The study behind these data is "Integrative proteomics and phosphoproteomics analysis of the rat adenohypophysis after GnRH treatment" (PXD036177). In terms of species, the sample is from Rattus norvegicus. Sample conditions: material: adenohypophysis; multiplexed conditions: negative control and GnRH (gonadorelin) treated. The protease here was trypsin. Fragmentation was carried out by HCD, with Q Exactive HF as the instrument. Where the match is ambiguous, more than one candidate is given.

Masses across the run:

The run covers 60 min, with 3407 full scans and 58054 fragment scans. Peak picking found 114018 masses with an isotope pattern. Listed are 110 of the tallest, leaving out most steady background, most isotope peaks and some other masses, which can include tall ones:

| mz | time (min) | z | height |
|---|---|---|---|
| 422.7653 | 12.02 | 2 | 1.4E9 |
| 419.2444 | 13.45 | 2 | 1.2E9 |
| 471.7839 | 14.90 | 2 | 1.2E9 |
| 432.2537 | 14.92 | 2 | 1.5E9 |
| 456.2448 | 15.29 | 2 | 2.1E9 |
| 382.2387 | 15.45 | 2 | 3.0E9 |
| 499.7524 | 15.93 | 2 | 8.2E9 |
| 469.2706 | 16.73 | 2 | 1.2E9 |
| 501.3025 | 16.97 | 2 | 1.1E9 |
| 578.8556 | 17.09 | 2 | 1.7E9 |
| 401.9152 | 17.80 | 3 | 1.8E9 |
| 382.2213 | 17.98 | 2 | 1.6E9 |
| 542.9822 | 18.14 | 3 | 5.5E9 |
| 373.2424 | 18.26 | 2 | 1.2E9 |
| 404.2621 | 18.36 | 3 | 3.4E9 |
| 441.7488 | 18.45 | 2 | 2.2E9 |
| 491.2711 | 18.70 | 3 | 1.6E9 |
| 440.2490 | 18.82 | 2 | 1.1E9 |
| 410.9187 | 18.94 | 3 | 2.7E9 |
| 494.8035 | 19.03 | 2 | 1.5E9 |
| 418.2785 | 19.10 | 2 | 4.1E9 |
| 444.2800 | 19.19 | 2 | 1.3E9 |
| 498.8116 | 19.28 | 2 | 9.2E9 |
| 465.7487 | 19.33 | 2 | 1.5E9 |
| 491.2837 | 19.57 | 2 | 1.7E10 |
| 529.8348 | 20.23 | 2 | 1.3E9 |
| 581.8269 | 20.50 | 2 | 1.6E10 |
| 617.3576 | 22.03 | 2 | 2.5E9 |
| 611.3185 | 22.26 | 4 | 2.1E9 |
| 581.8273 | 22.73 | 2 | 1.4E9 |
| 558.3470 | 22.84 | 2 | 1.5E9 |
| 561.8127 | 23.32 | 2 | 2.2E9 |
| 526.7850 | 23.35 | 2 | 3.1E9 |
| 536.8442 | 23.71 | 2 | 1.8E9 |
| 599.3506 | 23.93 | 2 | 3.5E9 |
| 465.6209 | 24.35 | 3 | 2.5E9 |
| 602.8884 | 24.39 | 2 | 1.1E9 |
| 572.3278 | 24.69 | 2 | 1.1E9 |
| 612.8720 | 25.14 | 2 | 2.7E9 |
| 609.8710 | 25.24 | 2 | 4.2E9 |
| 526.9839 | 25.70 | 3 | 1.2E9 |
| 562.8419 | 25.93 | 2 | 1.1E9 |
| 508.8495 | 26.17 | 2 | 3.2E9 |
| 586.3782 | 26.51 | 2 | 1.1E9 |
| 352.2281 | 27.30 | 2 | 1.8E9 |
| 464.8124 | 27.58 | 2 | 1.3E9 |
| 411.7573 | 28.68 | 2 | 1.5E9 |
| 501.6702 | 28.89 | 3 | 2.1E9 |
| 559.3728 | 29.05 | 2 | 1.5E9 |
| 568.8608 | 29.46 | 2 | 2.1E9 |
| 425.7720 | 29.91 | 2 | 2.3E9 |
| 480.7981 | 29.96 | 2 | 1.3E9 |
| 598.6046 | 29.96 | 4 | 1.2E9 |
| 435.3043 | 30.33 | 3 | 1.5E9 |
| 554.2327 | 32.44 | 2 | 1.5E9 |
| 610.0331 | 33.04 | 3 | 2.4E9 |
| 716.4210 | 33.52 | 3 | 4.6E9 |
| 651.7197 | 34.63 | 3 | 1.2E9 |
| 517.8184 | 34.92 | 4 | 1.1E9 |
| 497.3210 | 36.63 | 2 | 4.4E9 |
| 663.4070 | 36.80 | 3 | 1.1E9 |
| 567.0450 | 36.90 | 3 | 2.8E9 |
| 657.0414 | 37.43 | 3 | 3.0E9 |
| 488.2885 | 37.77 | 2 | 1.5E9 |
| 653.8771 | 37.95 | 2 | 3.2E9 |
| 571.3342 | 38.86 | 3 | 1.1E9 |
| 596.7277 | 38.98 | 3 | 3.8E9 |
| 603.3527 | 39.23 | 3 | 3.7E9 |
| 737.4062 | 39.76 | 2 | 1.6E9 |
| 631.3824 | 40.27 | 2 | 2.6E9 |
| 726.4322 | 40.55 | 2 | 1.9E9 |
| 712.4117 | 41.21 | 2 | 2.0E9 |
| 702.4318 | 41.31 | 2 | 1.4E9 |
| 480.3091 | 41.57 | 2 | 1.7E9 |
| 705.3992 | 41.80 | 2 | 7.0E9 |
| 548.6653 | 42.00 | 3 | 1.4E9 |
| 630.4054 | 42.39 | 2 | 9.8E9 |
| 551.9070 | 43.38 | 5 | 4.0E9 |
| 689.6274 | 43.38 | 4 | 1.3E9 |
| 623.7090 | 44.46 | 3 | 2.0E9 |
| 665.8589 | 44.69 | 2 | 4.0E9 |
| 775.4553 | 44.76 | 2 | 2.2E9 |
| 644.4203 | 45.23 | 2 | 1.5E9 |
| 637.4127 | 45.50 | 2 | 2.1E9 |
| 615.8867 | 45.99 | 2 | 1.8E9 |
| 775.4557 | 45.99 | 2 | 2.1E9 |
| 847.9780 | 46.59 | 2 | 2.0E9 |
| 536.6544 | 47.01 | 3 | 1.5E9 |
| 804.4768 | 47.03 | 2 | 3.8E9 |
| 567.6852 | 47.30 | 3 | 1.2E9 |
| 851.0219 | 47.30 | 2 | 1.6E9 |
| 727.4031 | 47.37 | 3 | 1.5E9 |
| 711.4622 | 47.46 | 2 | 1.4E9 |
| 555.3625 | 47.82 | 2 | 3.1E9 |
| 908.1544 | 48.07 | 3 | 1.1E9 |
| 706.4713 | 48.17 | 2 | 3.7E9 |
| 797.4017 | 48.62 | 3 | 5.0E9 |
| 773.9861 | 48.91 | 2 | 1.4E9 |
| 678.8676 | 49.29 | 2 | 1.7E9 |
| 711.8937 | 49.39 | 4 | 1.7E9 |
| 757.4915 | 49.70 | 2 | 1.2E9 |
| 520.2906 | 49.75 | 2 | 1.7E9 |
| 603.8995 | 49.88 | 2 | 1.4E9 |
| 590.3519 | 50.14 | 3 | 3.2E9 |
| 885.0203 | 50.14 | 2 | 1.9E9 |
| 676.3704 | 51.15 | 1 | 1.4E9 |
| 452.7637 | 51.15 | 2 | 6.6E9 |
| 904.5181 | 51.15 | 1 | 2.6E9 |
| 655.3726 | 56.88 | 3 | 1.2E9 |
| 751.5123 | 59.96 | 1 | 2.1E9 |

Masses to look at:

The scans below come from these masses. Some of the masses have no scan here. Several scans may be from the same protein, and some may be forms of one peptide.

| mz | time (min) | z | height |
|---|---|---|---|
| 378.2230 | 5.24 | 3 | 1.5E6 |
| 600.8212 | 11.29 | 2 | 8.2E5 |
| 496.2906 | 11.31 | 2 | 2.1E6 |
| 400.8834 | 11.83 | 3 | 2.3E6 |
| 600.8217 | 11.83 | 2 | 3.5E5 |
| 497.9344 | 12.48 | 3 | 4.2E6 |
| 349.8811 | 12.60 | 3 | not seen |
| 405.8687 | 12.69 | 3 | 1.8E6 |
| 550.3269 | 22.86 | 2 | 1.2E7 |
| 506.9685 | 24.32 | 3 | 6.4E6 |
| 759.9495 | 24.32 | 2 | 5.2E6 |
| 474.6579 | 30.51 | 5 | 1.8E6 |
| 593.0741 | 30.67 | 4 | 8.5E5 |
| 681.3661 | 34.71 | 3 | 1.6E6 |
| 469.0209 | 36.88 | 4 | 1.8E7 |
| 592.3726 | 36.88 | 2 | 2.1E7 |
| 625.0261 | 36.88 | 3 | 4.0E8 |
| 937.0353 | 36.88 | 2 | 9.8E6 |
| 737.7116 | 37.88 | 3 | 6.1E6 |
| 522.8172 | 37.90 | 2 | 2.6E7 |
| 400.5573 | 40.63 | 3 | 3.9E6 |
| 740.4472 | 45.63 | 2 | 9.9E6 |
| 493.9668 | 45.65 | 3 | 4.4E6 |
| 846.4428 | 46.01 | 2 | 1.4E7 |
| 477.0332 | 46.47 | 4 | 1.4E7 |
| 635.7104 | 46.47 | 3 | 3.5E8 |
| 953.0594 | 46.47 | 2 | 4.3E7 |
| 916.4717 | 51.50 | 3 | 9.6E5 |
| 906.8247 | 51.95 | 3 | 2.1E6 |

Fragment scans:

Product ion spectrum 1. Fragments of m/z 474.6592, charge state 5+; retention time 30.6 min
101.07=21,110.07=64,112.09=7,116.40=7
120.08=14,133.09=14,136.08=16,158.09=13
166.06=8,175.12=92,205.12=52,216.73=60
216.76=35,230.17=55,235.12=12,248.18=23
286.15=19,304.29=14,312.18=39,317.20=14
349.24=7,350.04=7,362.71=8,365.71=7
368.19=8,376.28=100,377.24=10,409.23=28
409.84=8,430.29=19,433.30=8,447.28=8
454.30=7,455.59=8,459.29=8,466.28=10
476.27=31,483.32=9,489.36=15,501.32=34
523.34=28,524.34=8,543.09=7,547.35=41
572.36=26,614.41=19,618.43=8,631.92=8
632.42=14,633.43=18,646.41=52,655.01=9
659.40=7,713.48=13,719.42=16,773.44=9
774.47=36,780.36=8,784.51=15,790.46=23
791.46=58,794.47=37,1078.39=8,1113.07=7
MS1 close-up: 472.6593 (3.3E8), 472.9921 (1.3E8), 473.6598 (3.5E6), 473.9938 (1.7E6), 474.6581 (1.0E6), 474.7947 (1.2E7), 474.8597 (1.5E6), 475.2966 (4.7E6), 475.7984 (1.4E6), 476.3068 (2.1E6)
Marked peaks: y1 at 175.12; y2 at 312.18; y3 at 409.23; y3 2+ at 205.12; b1 at 317.20; b2 at 430.29; b3 at 501.32; b4 at 614.41; b5 at 713.48; b6 at 784.51; y1-NH3 at 158.09; immonium Q at 101.07; immonium H at 110.07; immonium R-NH3 at 112.09; immonium Y at 136.08; whole tag at 230.17
Assignment: [+229.1629]-SLALVAHTGYLPHQQDPHR, confident, 99%
Protein: DmX-like protein 1 (Dmxl1, A0A8I5ZU67)

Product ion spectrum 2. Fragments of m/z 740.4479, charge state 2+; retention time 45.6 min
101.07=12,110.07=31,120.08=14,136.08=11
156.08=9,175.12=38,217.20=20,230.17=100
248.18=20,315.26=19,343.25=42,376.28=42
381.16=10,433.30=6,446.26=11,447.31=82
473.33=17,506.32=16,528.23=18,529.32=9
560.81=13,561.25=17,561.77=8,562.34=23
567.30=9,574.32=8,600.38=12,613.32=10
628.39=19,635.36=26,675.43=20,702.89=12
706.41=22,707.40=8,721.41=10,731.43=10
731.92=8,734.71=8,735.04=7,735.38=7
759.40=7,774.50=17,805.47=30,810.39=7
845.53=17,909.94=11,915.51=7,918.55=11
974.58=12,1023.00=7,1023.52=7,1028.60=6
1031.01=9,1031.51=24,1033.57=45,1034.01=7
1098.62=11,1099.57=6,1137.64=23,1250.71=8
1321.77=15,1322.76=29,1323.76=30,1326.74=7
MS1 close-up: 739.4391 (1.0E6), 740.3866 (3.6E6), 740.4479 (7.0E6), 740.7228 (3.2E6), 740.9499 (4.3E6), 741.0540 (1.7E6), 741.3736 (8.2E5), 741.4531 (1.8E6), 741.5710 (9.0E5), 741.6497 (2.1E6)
Marked peaks: y1 at 376.28; y2 at 447.31; y3 at 562.34; y4 at 675.43; y5 at 774.50; y6 at 845.53; y7 at 974.58; y8 at 1137.64; b1 at 343.25; b2 at 506.32; b3 at 635.36; b4 at 706.41; b5 at 805.47; b6 at 918.55; b7 at 1033.57; y8-NH3 2+ at 560.81; a1 at 315.26; immonium Y at 136.08; whole tag at 230.17
Assignment: [+229.1629]-LYEAVIDAK[+229.1629], confident, 99%
Protein: DmX-like protein 1 (Dmxl1, A0A8I5ZU67)

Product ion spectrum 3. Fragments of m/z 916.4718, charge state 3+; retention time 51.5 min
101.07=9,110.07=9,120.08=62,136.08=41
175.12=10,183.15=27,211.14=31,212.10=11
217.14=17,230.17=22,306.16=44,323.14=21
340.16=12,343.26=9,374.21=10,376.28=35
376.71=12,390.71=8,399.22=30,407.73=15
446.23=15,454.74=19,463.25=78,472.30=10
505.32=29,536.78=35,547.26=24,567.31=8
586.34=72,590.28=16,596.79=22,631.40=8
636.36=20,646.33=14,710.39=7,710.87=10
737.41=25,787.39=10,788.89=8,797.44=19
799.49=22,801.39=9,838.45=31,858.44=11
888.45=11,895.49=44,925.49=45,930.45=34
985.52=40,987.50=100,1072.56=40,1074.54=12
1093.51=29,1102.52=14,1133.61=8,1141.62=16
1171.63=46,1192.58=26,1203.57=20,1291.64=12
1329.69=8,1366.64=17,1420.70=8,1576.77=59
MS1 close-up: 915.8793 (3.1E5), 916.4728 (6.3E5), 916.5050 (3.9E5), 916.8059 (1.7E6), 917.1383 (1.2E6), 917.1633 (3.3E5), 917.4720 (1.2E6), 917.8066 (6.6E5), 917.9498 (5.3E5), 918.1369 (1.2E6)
Marked peaks: y1 at 175.12; y2 at 306.16; y8 at 987.50; y9 at 1102.52; y10 at 1203.57; y11 at 1366.64; y13 at 1576.77; y13 2+ at 788.89; b1 at 343.26; b2 at 472.30; b3 at 586.34; b5 at 797.44; b6 at 925.49; b7 at 1072.56; b8 at 1171.63; int PNQ at 340.16; int PLY at 374.21; int PQEVL at 567.31; int PLYTD at 590.28; immonium Q at 101.07; immonium F at 120.08; immonium Y at 136.08; whole tag at 230.17
Assignment: [+229.1629]-IENPNQFVPLYTDPQEVLDMR, confident, 99%
Protein: Beta-adducin (Add2, Q05764)
Another precursor seems to contribute: [+229.1629]-WGDAGAEYVVESTGNFTTMEK[+229.1629] [z=3] - y1 at 376.28; y2 at 505.32; y3 at 636.36; y4 at 737.41; b6 at 787.39; y5 at 838.45; y6 at 985.52

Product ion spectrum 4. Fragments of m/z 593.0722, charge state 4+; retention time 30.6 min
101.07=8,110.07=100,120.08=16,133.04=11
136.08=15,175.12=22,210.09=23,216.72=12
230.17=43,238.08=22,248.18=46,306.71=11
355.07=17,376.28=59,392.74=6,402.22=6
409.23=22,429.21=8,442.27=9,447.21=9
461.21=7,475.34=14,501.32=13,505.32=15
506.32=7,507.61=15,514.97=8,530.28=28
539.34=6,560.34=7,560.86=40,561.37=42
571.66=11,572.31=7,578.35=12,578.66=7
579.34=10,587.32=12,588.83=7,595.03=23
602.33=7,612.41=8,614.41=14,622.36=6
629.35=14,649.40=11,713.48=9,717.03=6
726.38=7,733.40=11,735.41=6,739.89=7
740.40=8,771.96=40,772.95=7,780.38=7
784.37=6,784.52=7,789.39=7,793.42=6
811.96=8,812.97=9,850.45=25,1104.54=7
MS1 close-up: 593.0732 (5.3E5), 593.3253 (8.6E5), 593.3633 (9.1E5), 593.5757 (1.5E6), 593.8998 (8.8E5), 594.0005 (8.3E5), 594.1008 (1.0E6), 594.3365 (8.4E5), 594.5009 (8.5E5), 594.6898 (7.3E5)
The same neutral mass as scan 1, in a different charge state and at about the same time. The peaks in common include scan 1's b3, b4, b5, b6, y1 and y3.
Marked peaks: y1 at 175.12; y3 at 409.23; y6 at 780.38; b3 at 501.32; b4 at 614.41; b5 at 713.48; b6 at 784.52; immonium Q at 101.07; immonium H at 110.07; immonium Y at 136.08; whole tag at 230.17
Assignment: [+229.1629]-SLALVAHTGYLPHQQDPHR, fairly confident, 90%
Protein: DmX-like protein 1 (Dmxl1, A0A8I5ZU67)

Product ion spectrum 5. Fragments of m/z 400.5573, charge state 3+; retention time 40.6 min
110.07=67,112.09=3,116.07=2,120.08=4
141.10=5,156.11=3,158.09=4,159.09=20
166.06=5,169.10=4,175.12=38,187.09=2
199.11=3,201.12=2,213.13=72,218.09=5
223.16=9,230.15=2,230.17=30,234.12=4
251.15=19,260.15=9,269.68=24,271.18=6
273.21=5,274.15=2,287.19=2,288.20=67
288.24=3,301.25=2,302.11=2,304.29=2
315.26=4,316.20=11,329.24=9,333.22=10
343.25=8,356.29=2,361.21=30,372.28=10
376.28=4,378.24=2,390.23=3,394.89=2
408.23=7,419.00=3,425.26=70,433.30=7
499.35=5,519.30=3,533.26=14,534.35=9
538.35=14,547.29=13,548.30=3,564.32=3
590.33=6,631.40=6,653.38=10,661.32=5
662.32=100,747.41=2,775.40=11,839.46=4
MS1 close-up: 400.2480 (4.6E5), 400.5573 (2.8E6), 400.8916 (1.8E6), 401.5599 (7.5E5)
Marked peaks: y1 at 175.12; y2 at 288.20; y3 at 425.26; y3 2+ at 213.13; y4 at 538.35; y4 2+ at 269.68; y5 at 653.38; y6 at 839.46; b1 at 361.21; b2 at 547.29; b3 at 662.32; b4 at 775.40; y1-NH3 at 158.09; y2-NH3 at 271.18; y3-NH3 at 408.23; a1 at 333.22; a2 at 519.30; a4 at 747.41; int LH-CO at 223.16; int LH at 251.15; int WD at 302.11; immonium H at 110.07; immonium R-NH3 at 112.09; immonium W at 159.09; whole tag at 230.17
Assignment: [+229.1629]-MWDLHLR, confident, 99%
Protein: DmX-like protein 1 (Dmxl1, A0A8I5ZU67)

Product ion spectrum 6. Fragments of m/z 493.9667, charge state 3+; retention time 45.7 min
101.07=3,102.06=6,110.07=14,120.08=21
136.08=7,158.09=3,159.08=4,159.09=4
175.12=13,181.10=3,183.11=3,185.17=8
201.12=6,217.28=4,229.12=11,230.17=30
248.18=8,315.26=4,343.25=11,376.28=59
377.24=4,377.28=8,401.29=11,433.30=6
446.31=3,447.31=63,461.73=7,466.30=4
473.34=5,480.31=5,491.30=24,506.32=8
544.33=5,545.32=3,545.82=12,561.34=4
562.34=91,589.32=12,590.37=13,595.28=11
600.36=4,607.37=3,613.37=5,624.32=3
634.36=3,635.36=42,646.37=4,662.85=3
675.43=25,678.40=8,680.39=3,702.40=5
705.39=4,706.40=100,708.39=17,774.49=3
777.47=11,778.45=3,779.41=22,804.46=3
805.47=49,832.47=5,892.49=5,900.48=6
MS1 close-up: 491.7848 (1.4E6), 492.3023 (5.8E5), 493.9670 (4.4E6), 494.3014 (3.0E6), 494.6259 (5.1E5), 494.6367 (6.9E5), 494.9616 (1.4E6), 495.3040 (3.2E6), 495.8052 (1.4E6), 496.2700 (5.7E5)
The same neutral mass as scan 2, at another charge and at about the same time. Recurring here: scan 2's b3, b4, b5, y1, y2, y3, y4 and y5.
Marked peaks: y1 at 376.28; y2 at 447.31; y3 at 562.34; y4 at 675.43; y5 at 774.49; b1 at 343.25; b2 at 506.32; b3 at 635.36; b4 at 706.40; b5 at 805.47; y3-H2O at 544.33; y3-NH3 at 545.32; a1 at 315.26; a3 at 607.37; a4 at 678.40; a5 at 777.47; int ID-CO at 201.12; int ID at 229.12; immonium E at 102.06; immonium Y at 136.08; whole tag at 230.17
Assignment: [+229.1629]-LYEAVIDAK[+229.1629], confident, 99%
Protein: DmX-like protein 1 (Dmxl1, A0A8I5ZU67)

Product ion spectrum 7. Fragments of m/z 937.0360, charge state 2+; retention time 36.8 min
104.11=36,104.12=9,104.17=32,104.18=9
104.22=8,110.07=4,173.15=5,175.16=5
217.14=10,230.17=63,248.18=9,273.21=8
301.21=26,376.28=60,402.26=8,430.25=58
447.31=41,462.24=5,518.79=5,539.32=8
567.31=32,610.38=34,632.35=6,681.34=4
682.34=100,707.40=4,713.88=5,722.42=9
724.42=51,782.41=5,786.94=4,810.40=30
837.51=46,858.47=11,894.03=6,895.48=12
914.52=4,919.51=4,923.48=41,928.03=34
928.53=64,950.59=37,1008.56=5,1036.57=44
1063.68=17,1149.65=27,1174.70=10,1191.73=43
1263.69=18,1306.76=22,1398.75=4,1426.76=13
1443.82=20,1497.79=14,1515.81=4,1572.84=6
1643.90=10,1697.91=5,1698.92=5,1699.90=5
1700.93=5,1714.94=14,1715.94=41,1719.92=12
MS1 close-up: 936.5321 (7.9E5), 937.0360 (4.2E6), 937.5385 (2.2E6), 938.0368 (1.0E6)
Marked peaks: y1 at 376.28; y2 at 447.31; y3 at 610.38; y4 at 724.42; y5 at 837.51; y6 at 950.59; y7 at 1063.68; y8 at 1191.73; y9 at 1306.76; y10 at 1443.82; y10 2+ at 722.42; y11 2+ at 786.94; b1 at 301.21; b2 at 430.25; b3 at 567.31; b4 at 682.34; b5 at 810.40; b6 at 923.48; b6 2+ at 462.24; b7 at 1036.57; b7 2+ at 518.79; b8 at 1149.65; b9 at 1263.69; b9 2+ at 632.35; b10 at 1426.76; b10 2+ at 713.88; b11 at 1497.79; y4-NH3 at 707.40; y8-NH3 at 1174.70; a1 at 273.21; a2 at 402.26; a3 at 539.32; a6 at 895.48; prec-H2O 2+ at 928.03; prec-NH3 2+ at 928.53; immonium H at 110.07; whole tag at 230.17
Assignment: [+229.1629]-AEHDQLLLNYAK[+229.1629], confident, 99%
Protein: Lamin-B1 (Lmnb1, P70615)

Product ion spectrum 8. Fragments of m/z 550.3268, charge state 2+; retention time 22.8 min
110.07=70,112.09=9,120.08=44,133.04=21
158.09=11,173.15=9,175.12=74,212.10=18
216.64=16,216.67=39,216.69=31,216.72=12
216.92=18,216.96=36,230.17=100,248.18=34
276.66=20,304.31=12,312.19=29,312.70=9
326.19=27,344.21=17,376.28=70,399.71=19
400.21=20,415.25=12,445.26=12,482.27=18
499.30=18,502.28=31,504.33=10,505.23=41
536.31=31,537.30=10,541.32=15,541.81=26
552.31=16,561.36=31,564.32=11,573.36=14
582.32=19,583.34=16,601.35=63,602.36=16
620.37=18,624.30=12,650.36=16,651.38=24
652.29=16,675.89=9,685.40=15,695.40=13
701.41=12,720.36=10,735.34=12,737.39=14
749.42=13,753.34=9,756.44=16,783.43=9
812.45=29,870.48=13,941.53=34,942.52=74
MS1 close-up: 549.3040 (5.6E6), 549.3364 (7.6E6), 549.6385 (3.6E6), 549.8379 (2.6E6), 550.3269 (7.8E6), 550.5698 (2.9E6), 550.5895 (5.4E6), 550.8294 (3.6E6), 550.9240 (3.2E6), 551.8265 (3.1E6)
Marked peaks: y1 at 175.12; y4 at 499.30; y6 at 685.40; y7 at 756.44; b1 at 344.21; b2 at 415.25; b3 at 502.28; b4 at 601.35; b6 at 812.45; y1-NH3 at 158.09; y4-NH3 at 482.27; b4-H2O at 583.34; a4 at 573.36; prec-H2O 2+ at 541.32; prec-NH3 2+ at 541.81; immonium R-NH3 at 112.09; whole tag at 230.17
Assignment: [+229.1629]-NASVPNLR, confident, 99%
Protein: Mitochondrial fission regulator 1-like (Mtfr1l, Q5XII9)

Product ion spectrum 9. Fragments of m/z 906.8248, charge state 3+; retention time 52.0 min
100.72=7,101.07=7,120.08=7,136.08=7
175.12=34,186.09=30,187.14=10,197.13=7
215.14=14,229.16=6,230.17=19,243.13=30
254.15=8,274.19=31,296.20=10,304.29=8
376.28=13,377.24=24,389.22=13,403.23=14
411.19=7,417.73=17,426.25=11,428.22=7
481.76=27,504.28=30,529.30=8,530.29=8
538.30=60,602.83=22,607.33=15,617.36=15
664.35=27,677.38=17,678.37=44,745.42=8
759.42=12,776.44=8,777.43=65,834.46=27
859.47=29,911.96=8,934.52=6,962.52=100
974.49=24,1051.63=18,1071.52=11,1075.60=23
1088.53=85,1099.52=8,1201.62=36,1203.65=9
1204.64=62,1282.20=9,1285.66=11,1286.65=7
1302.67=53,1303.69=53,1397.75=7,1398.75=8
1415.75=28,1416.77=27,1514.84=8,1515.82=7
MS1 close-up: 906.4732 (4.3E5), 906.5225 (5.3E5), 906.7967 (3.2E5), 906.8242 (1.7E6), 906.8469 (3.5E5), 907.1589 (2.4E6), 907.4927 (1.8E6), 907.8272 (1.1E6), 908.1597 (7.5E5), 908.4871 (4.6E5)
Marked peaks: y1 at 175.12; y2 at 274.19; y3 at 403.23; y4 at 504.28; y5 at 617.36; y6 at 745.42; y7 at 859.47; y8 at 974.49; y9 at 1088.53; y10 at 1201.62; y11 at 1302.67; y12 at 1415.75; b3 at 607.33; b4 at 664.35; b5 at 777.43; b6 at 834.46; b7 at 962.52; b8 at 1075.60; b9 at 1204.64; y9-NH3 at 1071.52; y12-H2O at 1397.75; b5-H2O at 759.42; a7 at 934.52; int GQ at 186.09; int LT-CO at 187.14; int LT-H2O at 197.13; int LT at 215.14; int LE at 243.13; int GQLE at 428.22; immonium Q at 101.07; immonium F at 120.08; whole tag at 230.17; y12-H2O isotope at 1398.75
Assignment: [+229.1629]-TFEGLGQLEVLTLNDNQITEVR, confident, 98%
Protein: Insulin-like growth factor-binding protein complex acid labile subunit (Igfals, F1LRE2)

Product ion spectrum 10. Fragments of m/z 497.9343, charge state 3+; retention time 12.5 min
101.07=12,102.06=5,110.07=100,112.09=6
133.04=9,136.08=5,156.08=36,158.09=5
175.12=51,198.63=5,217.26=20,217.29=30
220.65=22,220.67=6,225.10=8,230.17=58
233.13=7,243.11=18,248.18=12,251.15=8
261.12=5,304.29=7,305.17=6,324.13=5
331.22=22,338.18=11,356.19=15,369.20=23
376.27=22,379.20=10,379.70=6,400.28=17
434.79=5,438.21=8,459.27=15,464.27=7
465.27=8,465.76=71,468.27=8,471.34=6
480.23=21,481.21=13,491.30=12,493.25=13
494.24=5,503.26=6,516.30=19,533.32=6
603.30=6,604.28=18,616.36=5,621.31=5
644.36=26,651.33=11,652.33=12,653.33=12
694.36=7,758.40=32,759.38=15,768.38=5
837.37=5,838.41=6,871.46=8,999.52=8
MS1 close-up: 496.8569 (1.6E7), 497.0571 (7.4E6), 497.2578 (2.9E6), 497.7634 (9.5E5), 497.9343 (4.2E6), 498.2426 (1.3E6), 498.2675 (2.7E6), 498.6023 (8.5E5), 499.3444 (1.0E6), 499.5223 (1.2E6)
Marked peaks: y1 at 156.08; y2 at 243.11; y3 at 356.19; y4 at 493.25; y5 at 621.31; b1 at 331.22; b2 at 459.27; b3 at 516.30; b4 at 644.36; b5 at 758.40; y2-H2O at 225.10; y3-H2O at 338.18; y5-H2O at 603.30; y5-NH3 at 604.28; y8-NH3 2+ at 480.23; immonium Q at 101.07; immonium H at 110.07; whole tag at 230.17
Assignment: [+229.1629]-TQGQNIQHLSH, confident, 99%
Protein: Myomegalin (Pde4dip, Q9WUJ3)

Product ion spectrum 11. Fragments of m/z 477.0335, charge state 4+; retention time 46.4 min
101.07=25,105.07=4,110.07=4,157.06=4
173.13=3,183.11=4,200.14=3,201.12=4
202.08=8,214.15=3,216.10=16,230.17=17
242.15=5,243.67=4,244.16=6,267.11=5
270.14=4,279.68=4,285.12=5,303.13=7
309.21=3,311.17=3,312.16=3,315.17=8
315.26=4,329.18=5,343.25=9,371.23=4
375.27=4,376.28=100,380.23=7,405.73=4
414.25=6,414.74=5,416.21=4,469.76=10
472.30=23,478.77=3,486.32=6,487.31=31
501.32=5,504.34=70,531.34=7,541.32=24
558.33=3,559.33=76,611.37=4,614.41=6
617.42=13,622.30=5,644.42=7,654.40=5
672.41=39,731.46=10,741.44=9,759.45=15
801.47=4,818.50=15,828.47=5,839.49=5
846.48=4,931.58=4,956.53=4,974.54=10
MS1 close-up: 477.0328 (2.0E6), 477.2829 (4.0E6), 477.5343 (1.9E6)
Marked peaks: y1 at 376.28; y2 at 504.34; y3 at 617.42; y3 2+ at 309.21; y4 at 731.46; y5 at 818.50; y6 at 931.58; b1 at 343.25; b2 at 472.30; b3 at 559.33; b4 at 672.41; b5 at 759.45; b6 at 846.48; b7 at 974.54; y2-H2O at 486.32; y2-NH3 at 487.31; y2-NH3 2+ at 244.16; y5-NH3 at 801.47; b3-H2O at 541.32; b4-H2O at 654.40; b5-H2O at 741.44; b6-H2O at 828.47; b7-H2O at 956.53; a1 at 315.26; a3 at 531.34; int SL-CO at 173.13; int SL-H2O at 183.11; int SL at 201.12; int SN at 202.08; int QL-CO at 214.15; int SQ at 216.10; int QL at 242.15; int SSQ-H2O at 285.12; int SSQ at 303.13; int SQL-H2O at 311.17; int LSN at 315.17; int SQL at 329.18; int LSSQ at 416.21; immonium Q at 101.07; whole tag at 230.17
Assignment: [+229.1629]-IESLSSQLSNLQK[+229.1629], confident, 99%
Protein: Lamin-B1 (Lmnb1, P70615)

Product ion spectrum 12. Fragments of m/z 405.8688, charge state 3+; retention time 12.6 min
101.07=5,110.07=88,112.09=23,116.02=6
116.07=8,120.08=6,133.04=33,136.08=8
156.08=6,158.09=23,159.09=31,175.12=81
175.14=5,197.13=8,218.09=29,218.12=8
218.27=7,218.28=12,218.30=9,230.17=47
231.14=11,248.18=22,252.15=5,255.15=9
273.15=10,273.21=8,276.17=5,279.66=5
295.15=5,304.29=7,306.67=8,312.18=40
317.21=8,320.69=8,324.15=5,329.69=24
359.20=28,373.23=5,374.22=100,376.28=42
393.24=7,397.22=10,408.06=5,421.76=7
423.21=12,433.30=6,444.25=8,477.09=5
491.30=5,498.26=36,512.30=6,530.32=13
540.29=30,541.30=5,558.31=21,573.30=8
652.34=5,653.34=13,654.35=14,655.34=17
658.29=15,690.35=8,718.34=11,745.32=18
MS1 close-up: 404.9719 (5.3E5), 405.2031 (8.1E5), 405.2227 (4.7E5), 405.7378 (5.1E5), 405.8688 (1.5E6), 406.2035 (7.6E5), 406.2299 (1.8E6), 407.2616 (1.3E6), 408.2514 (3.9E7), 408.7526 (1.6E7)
Marked peaks: y1 at 175.12; y2 at 312.18; y3 at 498.26; y4 at 658.29; y5 at 745.32; b1 at 317.21; b2 at 374.22; b4 at 558.31; b5 at 718.34; y1-NH3 at 158.09; y2-NH3 at 295.15; a4 at 530.32; a5 at 690.35; int WH at 324.15; immonium H at 110.07; immonium R-NH3 at 112.09; immonium C(cam) at 133.04; immonium W at 159.09; whole tag at 230.17
Assignment: [+229.1629]-SGPSC[+57.0215]WHR, confident, 99%
Protein: Adenylate cyclase type 6 (Adcy6, Q03343)

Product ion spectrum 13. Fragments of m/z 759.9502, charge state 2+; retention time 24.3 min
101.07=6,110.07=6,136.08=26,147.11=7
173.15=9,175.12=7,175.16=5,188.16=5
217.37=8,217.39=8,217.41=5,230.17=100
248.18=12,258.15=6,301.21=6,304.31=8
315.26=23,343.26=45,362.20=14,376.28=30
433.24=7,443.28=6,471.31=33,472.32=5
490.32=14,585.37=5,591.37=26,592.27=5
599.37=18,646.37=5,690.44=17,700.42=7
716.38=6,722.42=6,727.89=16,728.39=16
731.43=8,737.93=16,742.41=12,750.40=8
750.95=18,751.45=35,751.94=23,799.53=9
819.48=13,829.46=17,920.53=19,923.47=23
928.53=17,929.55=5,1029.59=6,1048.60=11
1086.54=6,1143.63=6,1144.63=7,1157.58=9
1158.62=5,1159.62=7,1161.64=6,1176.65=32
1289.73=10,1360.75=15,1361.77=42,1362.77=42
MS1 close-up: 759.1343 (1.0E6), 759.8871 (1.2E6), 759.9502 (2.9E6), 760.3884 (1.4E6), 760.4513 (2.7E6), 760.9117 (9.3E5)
Marked peaks: y1 at 376.28; y2 at 490.32; y3 at 591.37; y4 at 690.44; y5 at 819.48; y6 at 920.53; y7 at 1048.60; y8 at 1176.65; b1 at 343.26; b2 at 471.31; b3 at 599.37; b4 at 700.42; b5 at 829.46; b6 at 928.53; b7 at 1029.59; b8 at 1143.63; y8-H2O at 1158.62; y8-NH3 at 1159.62; a1 at 315.26; prec-H2O 2+ at 750.95; prec-NH3 2+ at 751.45; immonium Q at 101.07; whole tag at 230.17; b8 isotope at 1144.63
Assignment: [+229.1629]-IQQTEVTNK[+229.1629], confident, 99%
Protein: Myomegalin (Pde4dip, Q9WUJ3)

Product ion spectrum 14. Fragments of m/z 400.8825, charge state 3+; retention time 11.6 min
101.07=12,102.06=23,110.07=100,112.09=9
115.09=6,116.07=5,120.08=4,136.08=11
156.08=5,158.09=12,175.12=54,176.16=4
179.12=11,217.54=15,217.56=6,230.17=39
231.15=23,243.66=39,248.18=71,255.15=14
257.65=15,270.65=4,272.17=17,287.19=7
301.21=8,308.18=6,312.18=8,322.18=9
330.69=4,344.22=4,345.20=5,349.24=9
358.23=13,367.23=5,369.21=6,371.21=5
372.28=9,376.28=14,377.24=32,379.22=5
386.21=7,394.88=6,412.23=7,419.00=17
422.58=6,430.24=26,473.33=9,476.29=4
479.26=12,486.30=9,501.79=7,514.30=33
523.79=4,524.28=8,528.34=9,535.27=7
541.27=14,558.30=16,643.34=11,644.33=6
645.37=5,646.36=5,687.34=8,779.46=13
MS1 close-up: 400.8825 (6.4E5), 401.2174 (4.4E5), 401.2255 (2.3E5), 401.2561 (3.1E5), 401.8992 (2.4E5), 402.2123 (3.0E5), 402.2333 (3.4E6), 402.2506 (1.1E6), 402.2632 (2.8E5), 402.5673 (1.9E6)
Marked peaks: y1 at 175.12; y2 at 272.17; y4 at 430.24; y5 at 558.30; y6 at 687.34; b1 at 377.24; b2 at 514.30; b2 2+ at 257.65; b3 at 643.34; b3 2+ at 322.18; y1-NH3 at 158.09; y2-NH3 at 255.15; y4-H2O at 412.23; y5-NH3 at 541.27; y5-H2O 2+ at 270.65; a1 at 349.24; a2 at 486.30; prec-H2O 3+ at 394.88; immonium Q at 101.07; immonium H at 110.07; immonium R-NH3 at 112.09; immonium F at 120.08; whole tag at 230.17
Assignment: [+229.1629]-FHQ[+0.9840]QGTPR, confident, 99%
Protein: Lamin-B1 (Lmnb1, P70615)

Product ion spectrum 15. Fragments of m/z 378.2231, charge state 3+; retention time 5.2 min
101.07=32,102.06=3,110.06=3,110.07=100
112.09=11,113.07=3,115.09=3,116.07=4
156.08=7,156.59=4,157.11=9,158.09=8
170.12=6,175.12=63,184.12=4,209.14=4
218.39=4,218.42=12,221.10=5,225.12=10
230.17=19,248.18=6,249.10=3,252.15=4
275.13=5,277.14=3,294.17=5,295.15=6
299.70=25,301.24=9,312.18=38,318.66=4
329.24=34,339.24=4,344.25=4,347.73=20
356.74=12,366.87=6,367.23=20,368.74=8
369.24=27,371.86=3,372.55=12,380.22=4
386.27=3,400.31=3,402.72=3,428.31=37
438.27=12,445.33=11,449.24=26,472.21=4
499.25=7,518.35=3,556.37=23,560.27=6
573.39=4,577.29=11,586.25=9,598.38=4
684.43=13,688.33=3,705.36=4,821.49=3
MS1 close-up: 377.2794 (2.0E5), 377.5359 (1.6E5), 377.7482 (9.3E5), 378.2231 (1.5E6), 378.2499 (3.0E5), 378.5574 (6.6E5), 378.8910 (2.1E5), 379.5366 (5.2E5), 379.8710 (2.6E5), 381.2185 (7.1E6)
Marked peaks: y1 at 175.12; y2 at 312.18; y2 2+ at 156.59; y3 at 449.24; y3 2+ at 225.12; y4 at 577.29; y5 at 705.36; y6 2+ at 402.72; b1 at 329.24; b2 at 428.31; b3 at 556.37; b4 at 684.43; b5 at 821.49; y1-H2O at 157.11; y1-NH3 at 158.09; y2-H2O at 294.17; y2-NH3 at 295.15; y4-NH3 at 560.27; y5-NH3 at 688.33; a1 at 301.24; a2 at 400.31; prec-NH3 3+ at 372.55; int HH at 275.13; immonium Q at 101.07; immonium H at 110.07; immonium R-NH3 at 112.09; whole tag at 230.17
Assignment: [+229.1629]-VVQQHHR, confident, 99%
Protein: Acid sphingomyelinase-like phosphodiesterase (Smpdl3b, Q4V7D9)

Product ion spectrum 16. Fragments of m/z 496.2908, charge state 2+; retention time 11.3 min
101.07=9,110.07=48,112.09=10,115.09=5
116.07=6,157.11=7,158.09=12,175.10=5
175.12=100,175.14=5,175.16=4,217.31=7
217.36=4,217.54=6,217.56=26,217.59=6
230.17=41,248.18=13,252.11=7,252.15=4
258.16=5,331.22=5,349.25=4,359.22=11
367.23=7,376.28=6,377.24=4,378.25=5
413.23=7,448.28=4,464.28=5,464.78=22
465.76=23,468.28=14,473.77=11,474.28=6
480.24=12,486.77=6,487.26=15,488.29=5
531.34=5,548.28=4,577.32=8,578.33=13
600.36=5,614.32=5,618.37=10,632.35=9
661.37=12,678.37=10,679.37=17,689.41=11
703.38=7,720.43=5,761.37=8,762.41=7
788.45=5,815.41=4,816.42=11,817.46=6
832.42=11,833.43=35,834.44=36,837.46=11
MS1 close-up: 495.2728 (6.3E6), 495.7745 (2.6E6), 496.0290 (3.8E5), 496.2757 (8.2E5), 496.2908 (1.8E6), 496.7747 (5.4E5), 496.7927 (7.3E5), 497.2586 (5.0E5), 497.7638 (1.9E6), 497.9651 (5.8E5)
Marked peaks: y1 at 175.12; y5 at 548.28; y6 at 661.37; b1 at 331.22; b3 at 531.34; b4 at 618.37; b5 at 689.41; b6 at 817.46; y1-H2O at 157.11; y1-NH3 at 158.09; b4-H2O at 600.36; immonium Q at 101.07; immonium R-NH3 at 112.09; whole tag at 230.17
Assignment: [+229.1629]-TLSSAQR, confident, 98%
Protein: Inhibitor of growth family, member 5 (Ing5, A0A8I6GKJ6)

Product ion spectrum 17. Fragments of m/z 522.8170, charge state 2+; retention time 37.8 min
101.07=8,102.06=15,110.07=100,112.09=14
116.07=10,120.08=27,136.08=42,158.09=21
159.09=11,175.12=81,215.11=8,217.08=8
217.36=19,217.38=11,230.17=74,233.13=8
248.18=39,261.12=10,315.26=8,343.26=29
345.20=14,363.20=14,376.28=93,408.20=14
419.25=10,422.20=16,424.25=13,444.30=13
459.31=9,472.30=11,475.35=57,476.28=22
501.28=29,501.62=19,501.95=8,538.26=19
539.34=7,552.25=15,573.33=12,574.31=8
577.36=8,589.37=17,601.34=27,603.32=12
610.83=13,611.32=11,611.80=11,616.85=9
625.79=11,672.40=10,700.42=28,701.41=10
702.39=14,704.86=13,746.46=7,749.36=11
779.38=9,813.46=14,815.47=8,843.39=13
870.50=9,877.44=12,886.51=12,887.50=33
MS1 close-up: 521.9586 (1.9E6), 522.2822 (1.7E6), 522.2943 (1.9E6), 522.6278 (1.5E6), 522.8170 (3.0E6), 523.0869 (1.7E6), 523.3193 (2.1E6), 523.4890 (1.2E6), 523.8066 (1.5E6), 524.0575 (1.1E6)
Marked peaks: y1 at 175.12; y4 at 444.30; y5 at 573.33; y6 at 702.39; b1 at 343.26; b2 at 472.30; b3 at 601.34; b4 at 700.42; b6 at 870.50; y1-NH3 at 158.09; y2-NH3 at 215.11; a1 at 315.26; immonium E at 102.06; immonium R-NH3 at 112.09; whole tag at 230.17
Assignment: [+229.1629]-LEEVLGR, fairly confident, 95%
Protein: Myomegalin (Pde4dip, Q9WUJ3)

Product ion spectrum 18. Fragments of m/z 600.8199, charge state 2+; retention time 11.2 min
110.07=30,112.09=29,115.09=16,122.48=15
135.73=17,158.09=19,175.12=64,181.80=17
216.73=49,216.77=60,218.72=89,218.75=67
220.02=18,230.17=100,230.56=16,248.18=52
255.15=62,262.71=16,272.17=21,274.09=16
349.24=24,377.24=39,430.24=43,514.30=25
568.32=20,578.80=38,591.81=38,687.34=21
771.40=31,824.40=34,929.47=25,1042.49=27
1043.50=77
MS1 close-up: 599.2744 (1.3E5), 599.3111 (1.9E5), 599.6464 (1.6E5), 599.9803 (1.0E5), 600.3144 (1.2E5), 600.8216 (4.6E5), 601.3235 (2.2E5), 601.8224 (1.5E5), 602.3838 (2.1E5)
The same neutral mass as scan 14, in a different charge state and at about the same time. A modification may sit on another residue here, which would move the fragments between the two sites. Shared peaks include scan 14's b1, b2, y1, y2, y4 and y6.
Marked peaks: y1 at 175.12; y2 at 272.17; y4 at 430.24; y6 at 687.34; y7 at 824.40; b1 at 377.24; b2 at 514.30; b4 at 771.40; b6 at 929.47; y1-NH3 at 158.09; y2-NH3 at 255.15; a1 at 349.24; prec-H2O 2+ at 591.81; immonium H at 110.07; immonium R-NH3 at 112.09; whole tag at 230.17
Assignment: [+229.1629]-FHQQ[+0.9840]GTPR, leaning, 80%; or [+229.1629]-FHQ[+0.9840]QGTPR, doubtful, 15%
Protein: Lamin-B1 (Lmnb1, P70615)

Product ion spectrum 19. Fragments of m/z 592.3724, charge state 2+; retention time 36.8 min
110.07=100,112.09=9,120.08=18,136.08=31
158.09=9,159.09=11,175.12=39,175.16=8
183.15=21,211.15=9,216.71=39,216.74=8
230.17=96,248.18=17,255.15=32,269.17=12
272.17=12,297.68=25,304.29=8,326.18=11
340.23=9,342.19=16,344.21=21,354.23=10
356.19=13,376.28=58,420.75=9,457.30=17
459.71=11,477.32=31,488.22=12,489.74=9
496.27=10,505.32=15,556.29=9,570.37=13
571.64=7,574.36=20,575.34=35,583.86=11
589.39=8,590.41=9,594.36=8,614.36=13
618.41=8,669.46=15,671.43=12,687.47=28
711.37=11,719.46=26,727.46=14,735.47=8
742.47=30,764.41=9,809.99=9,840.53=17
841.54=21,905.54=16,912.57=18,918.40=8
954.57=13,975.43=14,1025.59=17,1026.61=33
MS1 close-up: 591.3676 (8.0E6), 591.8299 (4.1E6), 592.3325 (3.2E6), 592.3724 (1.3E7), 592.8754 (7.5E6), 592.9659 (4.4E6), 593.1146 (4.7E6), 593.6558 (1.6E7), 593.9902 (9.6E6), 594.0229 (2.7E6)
Marked peaks: y1 at 175.12; y2 at 272.17; y6 at 614.36; y8 at 840.53; b1 at 344.21; b2 at 457.30; b4 at 671.43; b5 at 742.47; b6 at 841.54; b7 at 912.57; y1-NH3 at 158.09; y2-NH3 at 255.15; y3-NH3 at 326.18; prec-NH3 2+ at 583.86; immonium R-NH3 at 112.09; whole tag at 230.17
Assignment: [+229.1629]-NLITAVAPR, confident, 99%
Protein: Insulin-like growth factor-binding protein complex acid labile subunit (Igfals, F1LRE2)

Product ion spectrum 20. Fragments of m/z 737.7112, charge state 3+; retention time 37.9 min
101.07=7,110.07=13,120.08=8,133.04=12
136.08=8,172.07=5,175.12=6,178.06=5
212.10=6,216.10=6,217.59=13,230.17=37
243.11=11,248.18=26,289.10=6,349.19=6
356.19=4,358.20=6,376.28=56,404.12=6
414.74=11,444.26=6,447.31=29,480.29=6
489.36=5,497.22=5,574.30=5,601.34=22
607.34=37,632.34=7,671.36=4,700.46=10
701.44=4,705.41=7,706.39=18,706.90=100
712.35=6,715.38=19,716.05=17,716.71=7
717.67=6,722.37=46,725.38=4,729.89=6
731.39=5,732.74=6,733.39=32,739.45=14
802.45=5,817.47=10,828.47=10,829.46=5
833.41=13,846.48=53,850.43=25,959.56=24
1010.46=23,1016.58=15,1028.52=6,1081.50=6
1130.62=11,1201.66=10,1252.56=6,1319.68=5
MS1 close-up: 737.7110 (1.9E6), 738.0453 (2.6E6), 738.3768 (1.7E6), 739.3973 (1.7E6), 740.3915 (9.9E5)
Marked peaks: y1 at 376.28; y2 at 447.31; y3 at 607.34; y4 at 722.37; y5 at 850.43; y6 at 1010.46; y7 at 1081.50; y9 at 1252.56; b2 at 444.26; b4 at 632.34; b5 at 733.39; b6 at 846.48; b7 at 959.56; b8 at 1016.58; b9 at 1130.62; b10 at 1201.66; y5-NH3 at 833.41; y6-NH3 2+ at 497.22; b5-H2O at 715.38; b6-H2O at 828.47; int GN at 172.07; int GNA at 243.11; int C[+57.0215]Q at 289.10; int LGNA at 356.19; int C[+57.0215]QD at 404.12; immonium Q at 101.07; immonium C(cam) at 133.04; whole tag at 230.17
Assignment: [+229.1629]-VDSTTLLGNAC[+57.0215]QDC[+57.0215]AK[+229.1629], confident, 99%
Protein: Leucine rich repeat containing 9 (Lrrc9, A0ABK0LCM6)

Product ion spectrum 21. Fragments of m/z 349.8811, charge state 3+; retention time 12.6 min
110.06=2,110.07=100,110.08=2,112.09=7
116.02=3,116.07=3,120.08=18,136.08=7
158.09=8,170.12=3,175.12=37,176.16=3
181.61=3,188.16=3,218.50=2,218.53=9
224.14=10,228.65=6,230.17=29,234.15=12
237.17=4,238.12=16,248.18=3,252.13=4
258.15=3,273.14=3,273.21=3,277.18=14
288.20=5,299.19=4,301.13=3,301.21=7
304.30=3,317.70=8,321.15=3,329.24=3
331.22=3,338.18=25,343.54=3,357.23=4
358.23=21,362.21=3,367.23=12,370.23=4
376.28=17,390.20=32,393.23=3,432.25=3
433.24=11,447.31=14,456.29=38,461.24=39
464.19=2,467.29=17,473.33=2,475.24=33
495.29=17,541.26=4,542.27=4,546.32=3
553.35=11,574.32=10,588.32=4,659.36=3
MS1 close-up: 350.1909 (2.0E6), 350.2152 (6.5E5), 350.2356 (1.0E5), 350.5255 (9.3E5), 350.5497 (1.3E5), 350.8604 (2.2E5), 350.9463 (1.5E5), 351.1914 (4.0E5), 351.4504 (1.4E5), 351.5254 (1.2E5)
Marked peaks: y1 at 175.12; y2 at 288.20; y4 at 456.29; y4 2+ at 228.65; y5 at 553.35; y5 2+ at 277.18; b1 at 301.21; b2 at 358.23; b3 at 495.29; y1-NH3 at 158.09; a1 at 273.21; a3 at 467.29; immonium H at 110.07; immonium R-NH3 at 112.09; whole tag at 230.17
Assignment: [+229.1629]-AGHPPALR, confident, 99%
Protein: WD repeat domain 13 (Wdr13, G3V6Q3)

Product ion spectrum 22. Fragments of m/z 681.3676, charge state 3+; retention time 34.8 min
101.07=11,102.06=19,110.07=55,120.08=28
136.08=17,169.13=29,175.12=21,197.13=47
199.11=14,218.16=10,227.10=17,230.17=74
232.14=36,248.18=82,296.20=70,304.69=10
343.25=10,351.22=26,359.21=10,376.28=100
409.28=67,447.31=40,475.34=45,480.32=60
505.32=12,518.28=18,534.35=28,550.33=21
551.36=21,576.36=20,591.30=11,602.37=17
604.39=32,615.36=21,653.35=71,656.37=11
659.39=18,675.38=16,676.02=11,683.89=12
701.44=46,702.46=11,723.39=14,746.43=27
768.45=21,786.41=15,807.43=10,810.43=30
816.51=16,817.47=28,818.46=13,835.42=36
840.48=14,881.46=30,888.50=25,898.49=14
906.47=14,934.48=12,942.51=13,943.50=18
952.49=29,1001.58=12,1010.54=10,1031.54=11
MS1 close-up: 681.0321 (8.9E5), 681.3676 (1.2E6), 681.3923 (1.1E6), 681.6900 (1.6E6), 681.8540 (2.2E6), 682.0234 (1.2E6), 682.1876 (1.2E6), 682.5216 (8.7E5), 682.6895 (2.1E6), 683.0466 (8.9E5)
Marked peaks: y1 at 376.28; y2 at 447.31; y3 at 534.35; y5 at 768.45; y7 at 1010.54; b5 at 675.38; b6 at 835.42; b8 at 1031.54; immonium Q at 101.07; immonium F at 120.08; whole tag at 230.17
Assignment: [+229.1629]-ASLSSC[+57.0215]PVNQSFSAK[+229.1629] with an M+1 precursor, confident, 99%
Protein: Myomegalin (Pde4dip, Q9WUJ3)

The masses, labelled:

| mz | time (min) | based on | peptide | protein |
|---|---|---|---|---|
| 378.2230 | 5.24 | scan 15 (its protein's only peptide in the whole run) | [+229.1629]-VVQQHHR | Smpdl3b (rests on one peptide) |
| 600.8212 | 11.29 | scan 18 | [+229.1629]-FHQQ[+0.9840]GTPR (site uncertain) | Lmnb1 |
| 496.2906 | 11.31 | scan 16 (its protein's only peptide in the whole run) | [+229.1629]-TLSSAQR | Ing5 (rests on one peptide) |
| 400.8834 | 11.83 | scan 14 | [+229.1629]-FHQ[+0.9840]QGTPR | Lmnb1 |
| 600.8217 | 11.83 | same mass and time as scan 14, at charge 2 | [+229.1629]-FHQ[+0.9840]QGTPR | Lmnb1 |
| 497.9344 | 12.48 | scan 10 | [+229.1629]-TQGQNIQHLSH | Pde4dip |
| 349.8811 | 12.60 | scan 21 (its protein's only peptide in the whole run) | [+229.1629]-AGHPPALR | Wdr13 (rests on one peptide) |
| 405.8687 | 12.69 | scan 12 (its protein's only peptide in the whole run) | [+229.1629]-SGPSC[+57.0215]WHR | Adcy6 (rests on one peptide) |
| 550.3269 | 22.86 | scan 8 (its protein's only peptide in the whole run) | [+229.1629]-NASVPNLR | Mtfr1l (rests on one peptide) |
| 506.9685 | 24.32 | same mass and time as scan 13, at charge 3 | [+229.1629]-IQQTEVTNK[+229.1629] | Pde4dip |
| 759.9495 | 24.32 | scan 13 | [+229.1629]-IQQTEVTNK[+229.1629] | Pde4dip |
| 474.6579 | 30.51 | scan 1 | [+229.1629]-SLALVAHTGYLPHQQDPHR | Dmxl1 |
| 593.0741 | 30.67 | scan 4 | [+229.1629]-SLALVAHTGYLPHQQDPHR | Dmxl1 |
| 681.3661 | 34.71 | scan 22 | [+229.1629]-ASLSSC[+57.0215]PVNQSFSAK[+229.1629] with an M+1 precursor | Pde4dip |
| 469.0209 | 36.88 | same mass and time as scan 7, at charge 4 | [+229.1629]-AEHDQLLLNYAK[+229.1629] | Lmnb1 |
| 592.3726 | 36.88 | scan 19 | [+229.1629]-NLITAVAPR | Igfals |
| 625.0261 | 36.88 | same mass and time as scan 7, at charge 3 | [+229.1629]-AEHDQLLLNYAK[+229.1629] | Lmnb1 |
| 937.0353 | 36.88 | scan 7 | [+229.1629]-AEHDQLLLNYAK[+229.1629] | Lmnb1 |
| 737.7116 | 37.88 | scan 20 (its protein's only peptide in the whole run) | [+229.1629]-VDSTTLLGNAC[+57.0215]QDC[+57.0215]AK[+229.1629] | Lrrc9 (rests on one peptide) |
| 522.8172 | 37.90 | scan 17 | [+229.1629]-LEEVLGR | Pde4dip |
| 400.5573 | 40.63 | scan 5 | [+229.1629]-MWDLHLR | Dmxl1 |
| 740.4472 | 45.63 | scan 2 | [+229.1629]-LYEAVIDAK[+229.1629] | Dmxl1 |
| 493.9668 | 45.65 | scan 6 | [+229.1629]-LYEAVIDAK[+229.1629] | Dmxl1 |
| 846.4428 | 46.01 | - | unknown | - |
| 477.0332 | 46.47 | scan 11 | [+229.1629]-IESLSSQLSNLQK[+229.1629] | Lmnb1 |
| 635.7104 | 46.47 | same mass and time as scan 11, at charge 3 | [+229.1629]-IESLSSQLSNLQK[+229.1629] | Lmnb1 |
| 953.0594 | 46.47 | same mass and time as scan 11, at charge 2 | [+229.1629]-IESLSSQLSNLQK[+229.1629] | Lmnb1 |
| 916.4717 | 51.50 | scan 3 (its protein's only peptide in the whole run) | [+229.1629]-IENPNQFVPLYTDPQEVLDMR | Add2 (rests on one peptide) |
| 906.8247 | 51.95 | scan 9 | [+229.1629]-TFEGLGQLEVLTLNDNQITEVR | Igfals |

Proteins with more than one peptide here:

- Scans 1, 2, 4, 5 and 6: 3 peptides of DmX-like protein 1 (Dmxl1, A0A8I5ZU67). These scans cover residues 324-342, 772-780 and 884-890 of its 3064 residues.
- Scans 7, 11, 14 and 18: 3 peptides of Lamin-B1 (Lmnb1, P70615). These scans cover residues 112-123, 300-312 and 571-578 of its 587 residues.
- Scans 9 and 19: 2 peptides of Insulin-like growth factor-binding protein complex acid labile subunit (Igfals, F1LRE2). These scans cover residues 252-260 and 333-354 of its 603 residues.
- Scans 10, 13, 17 and 22: 4 peptides of Myomegalin (Pde4dip, Q9WUJ3). These scans cover residues 248-256, 431-441, 919-925 and 2062-2076 of its 2324 residues.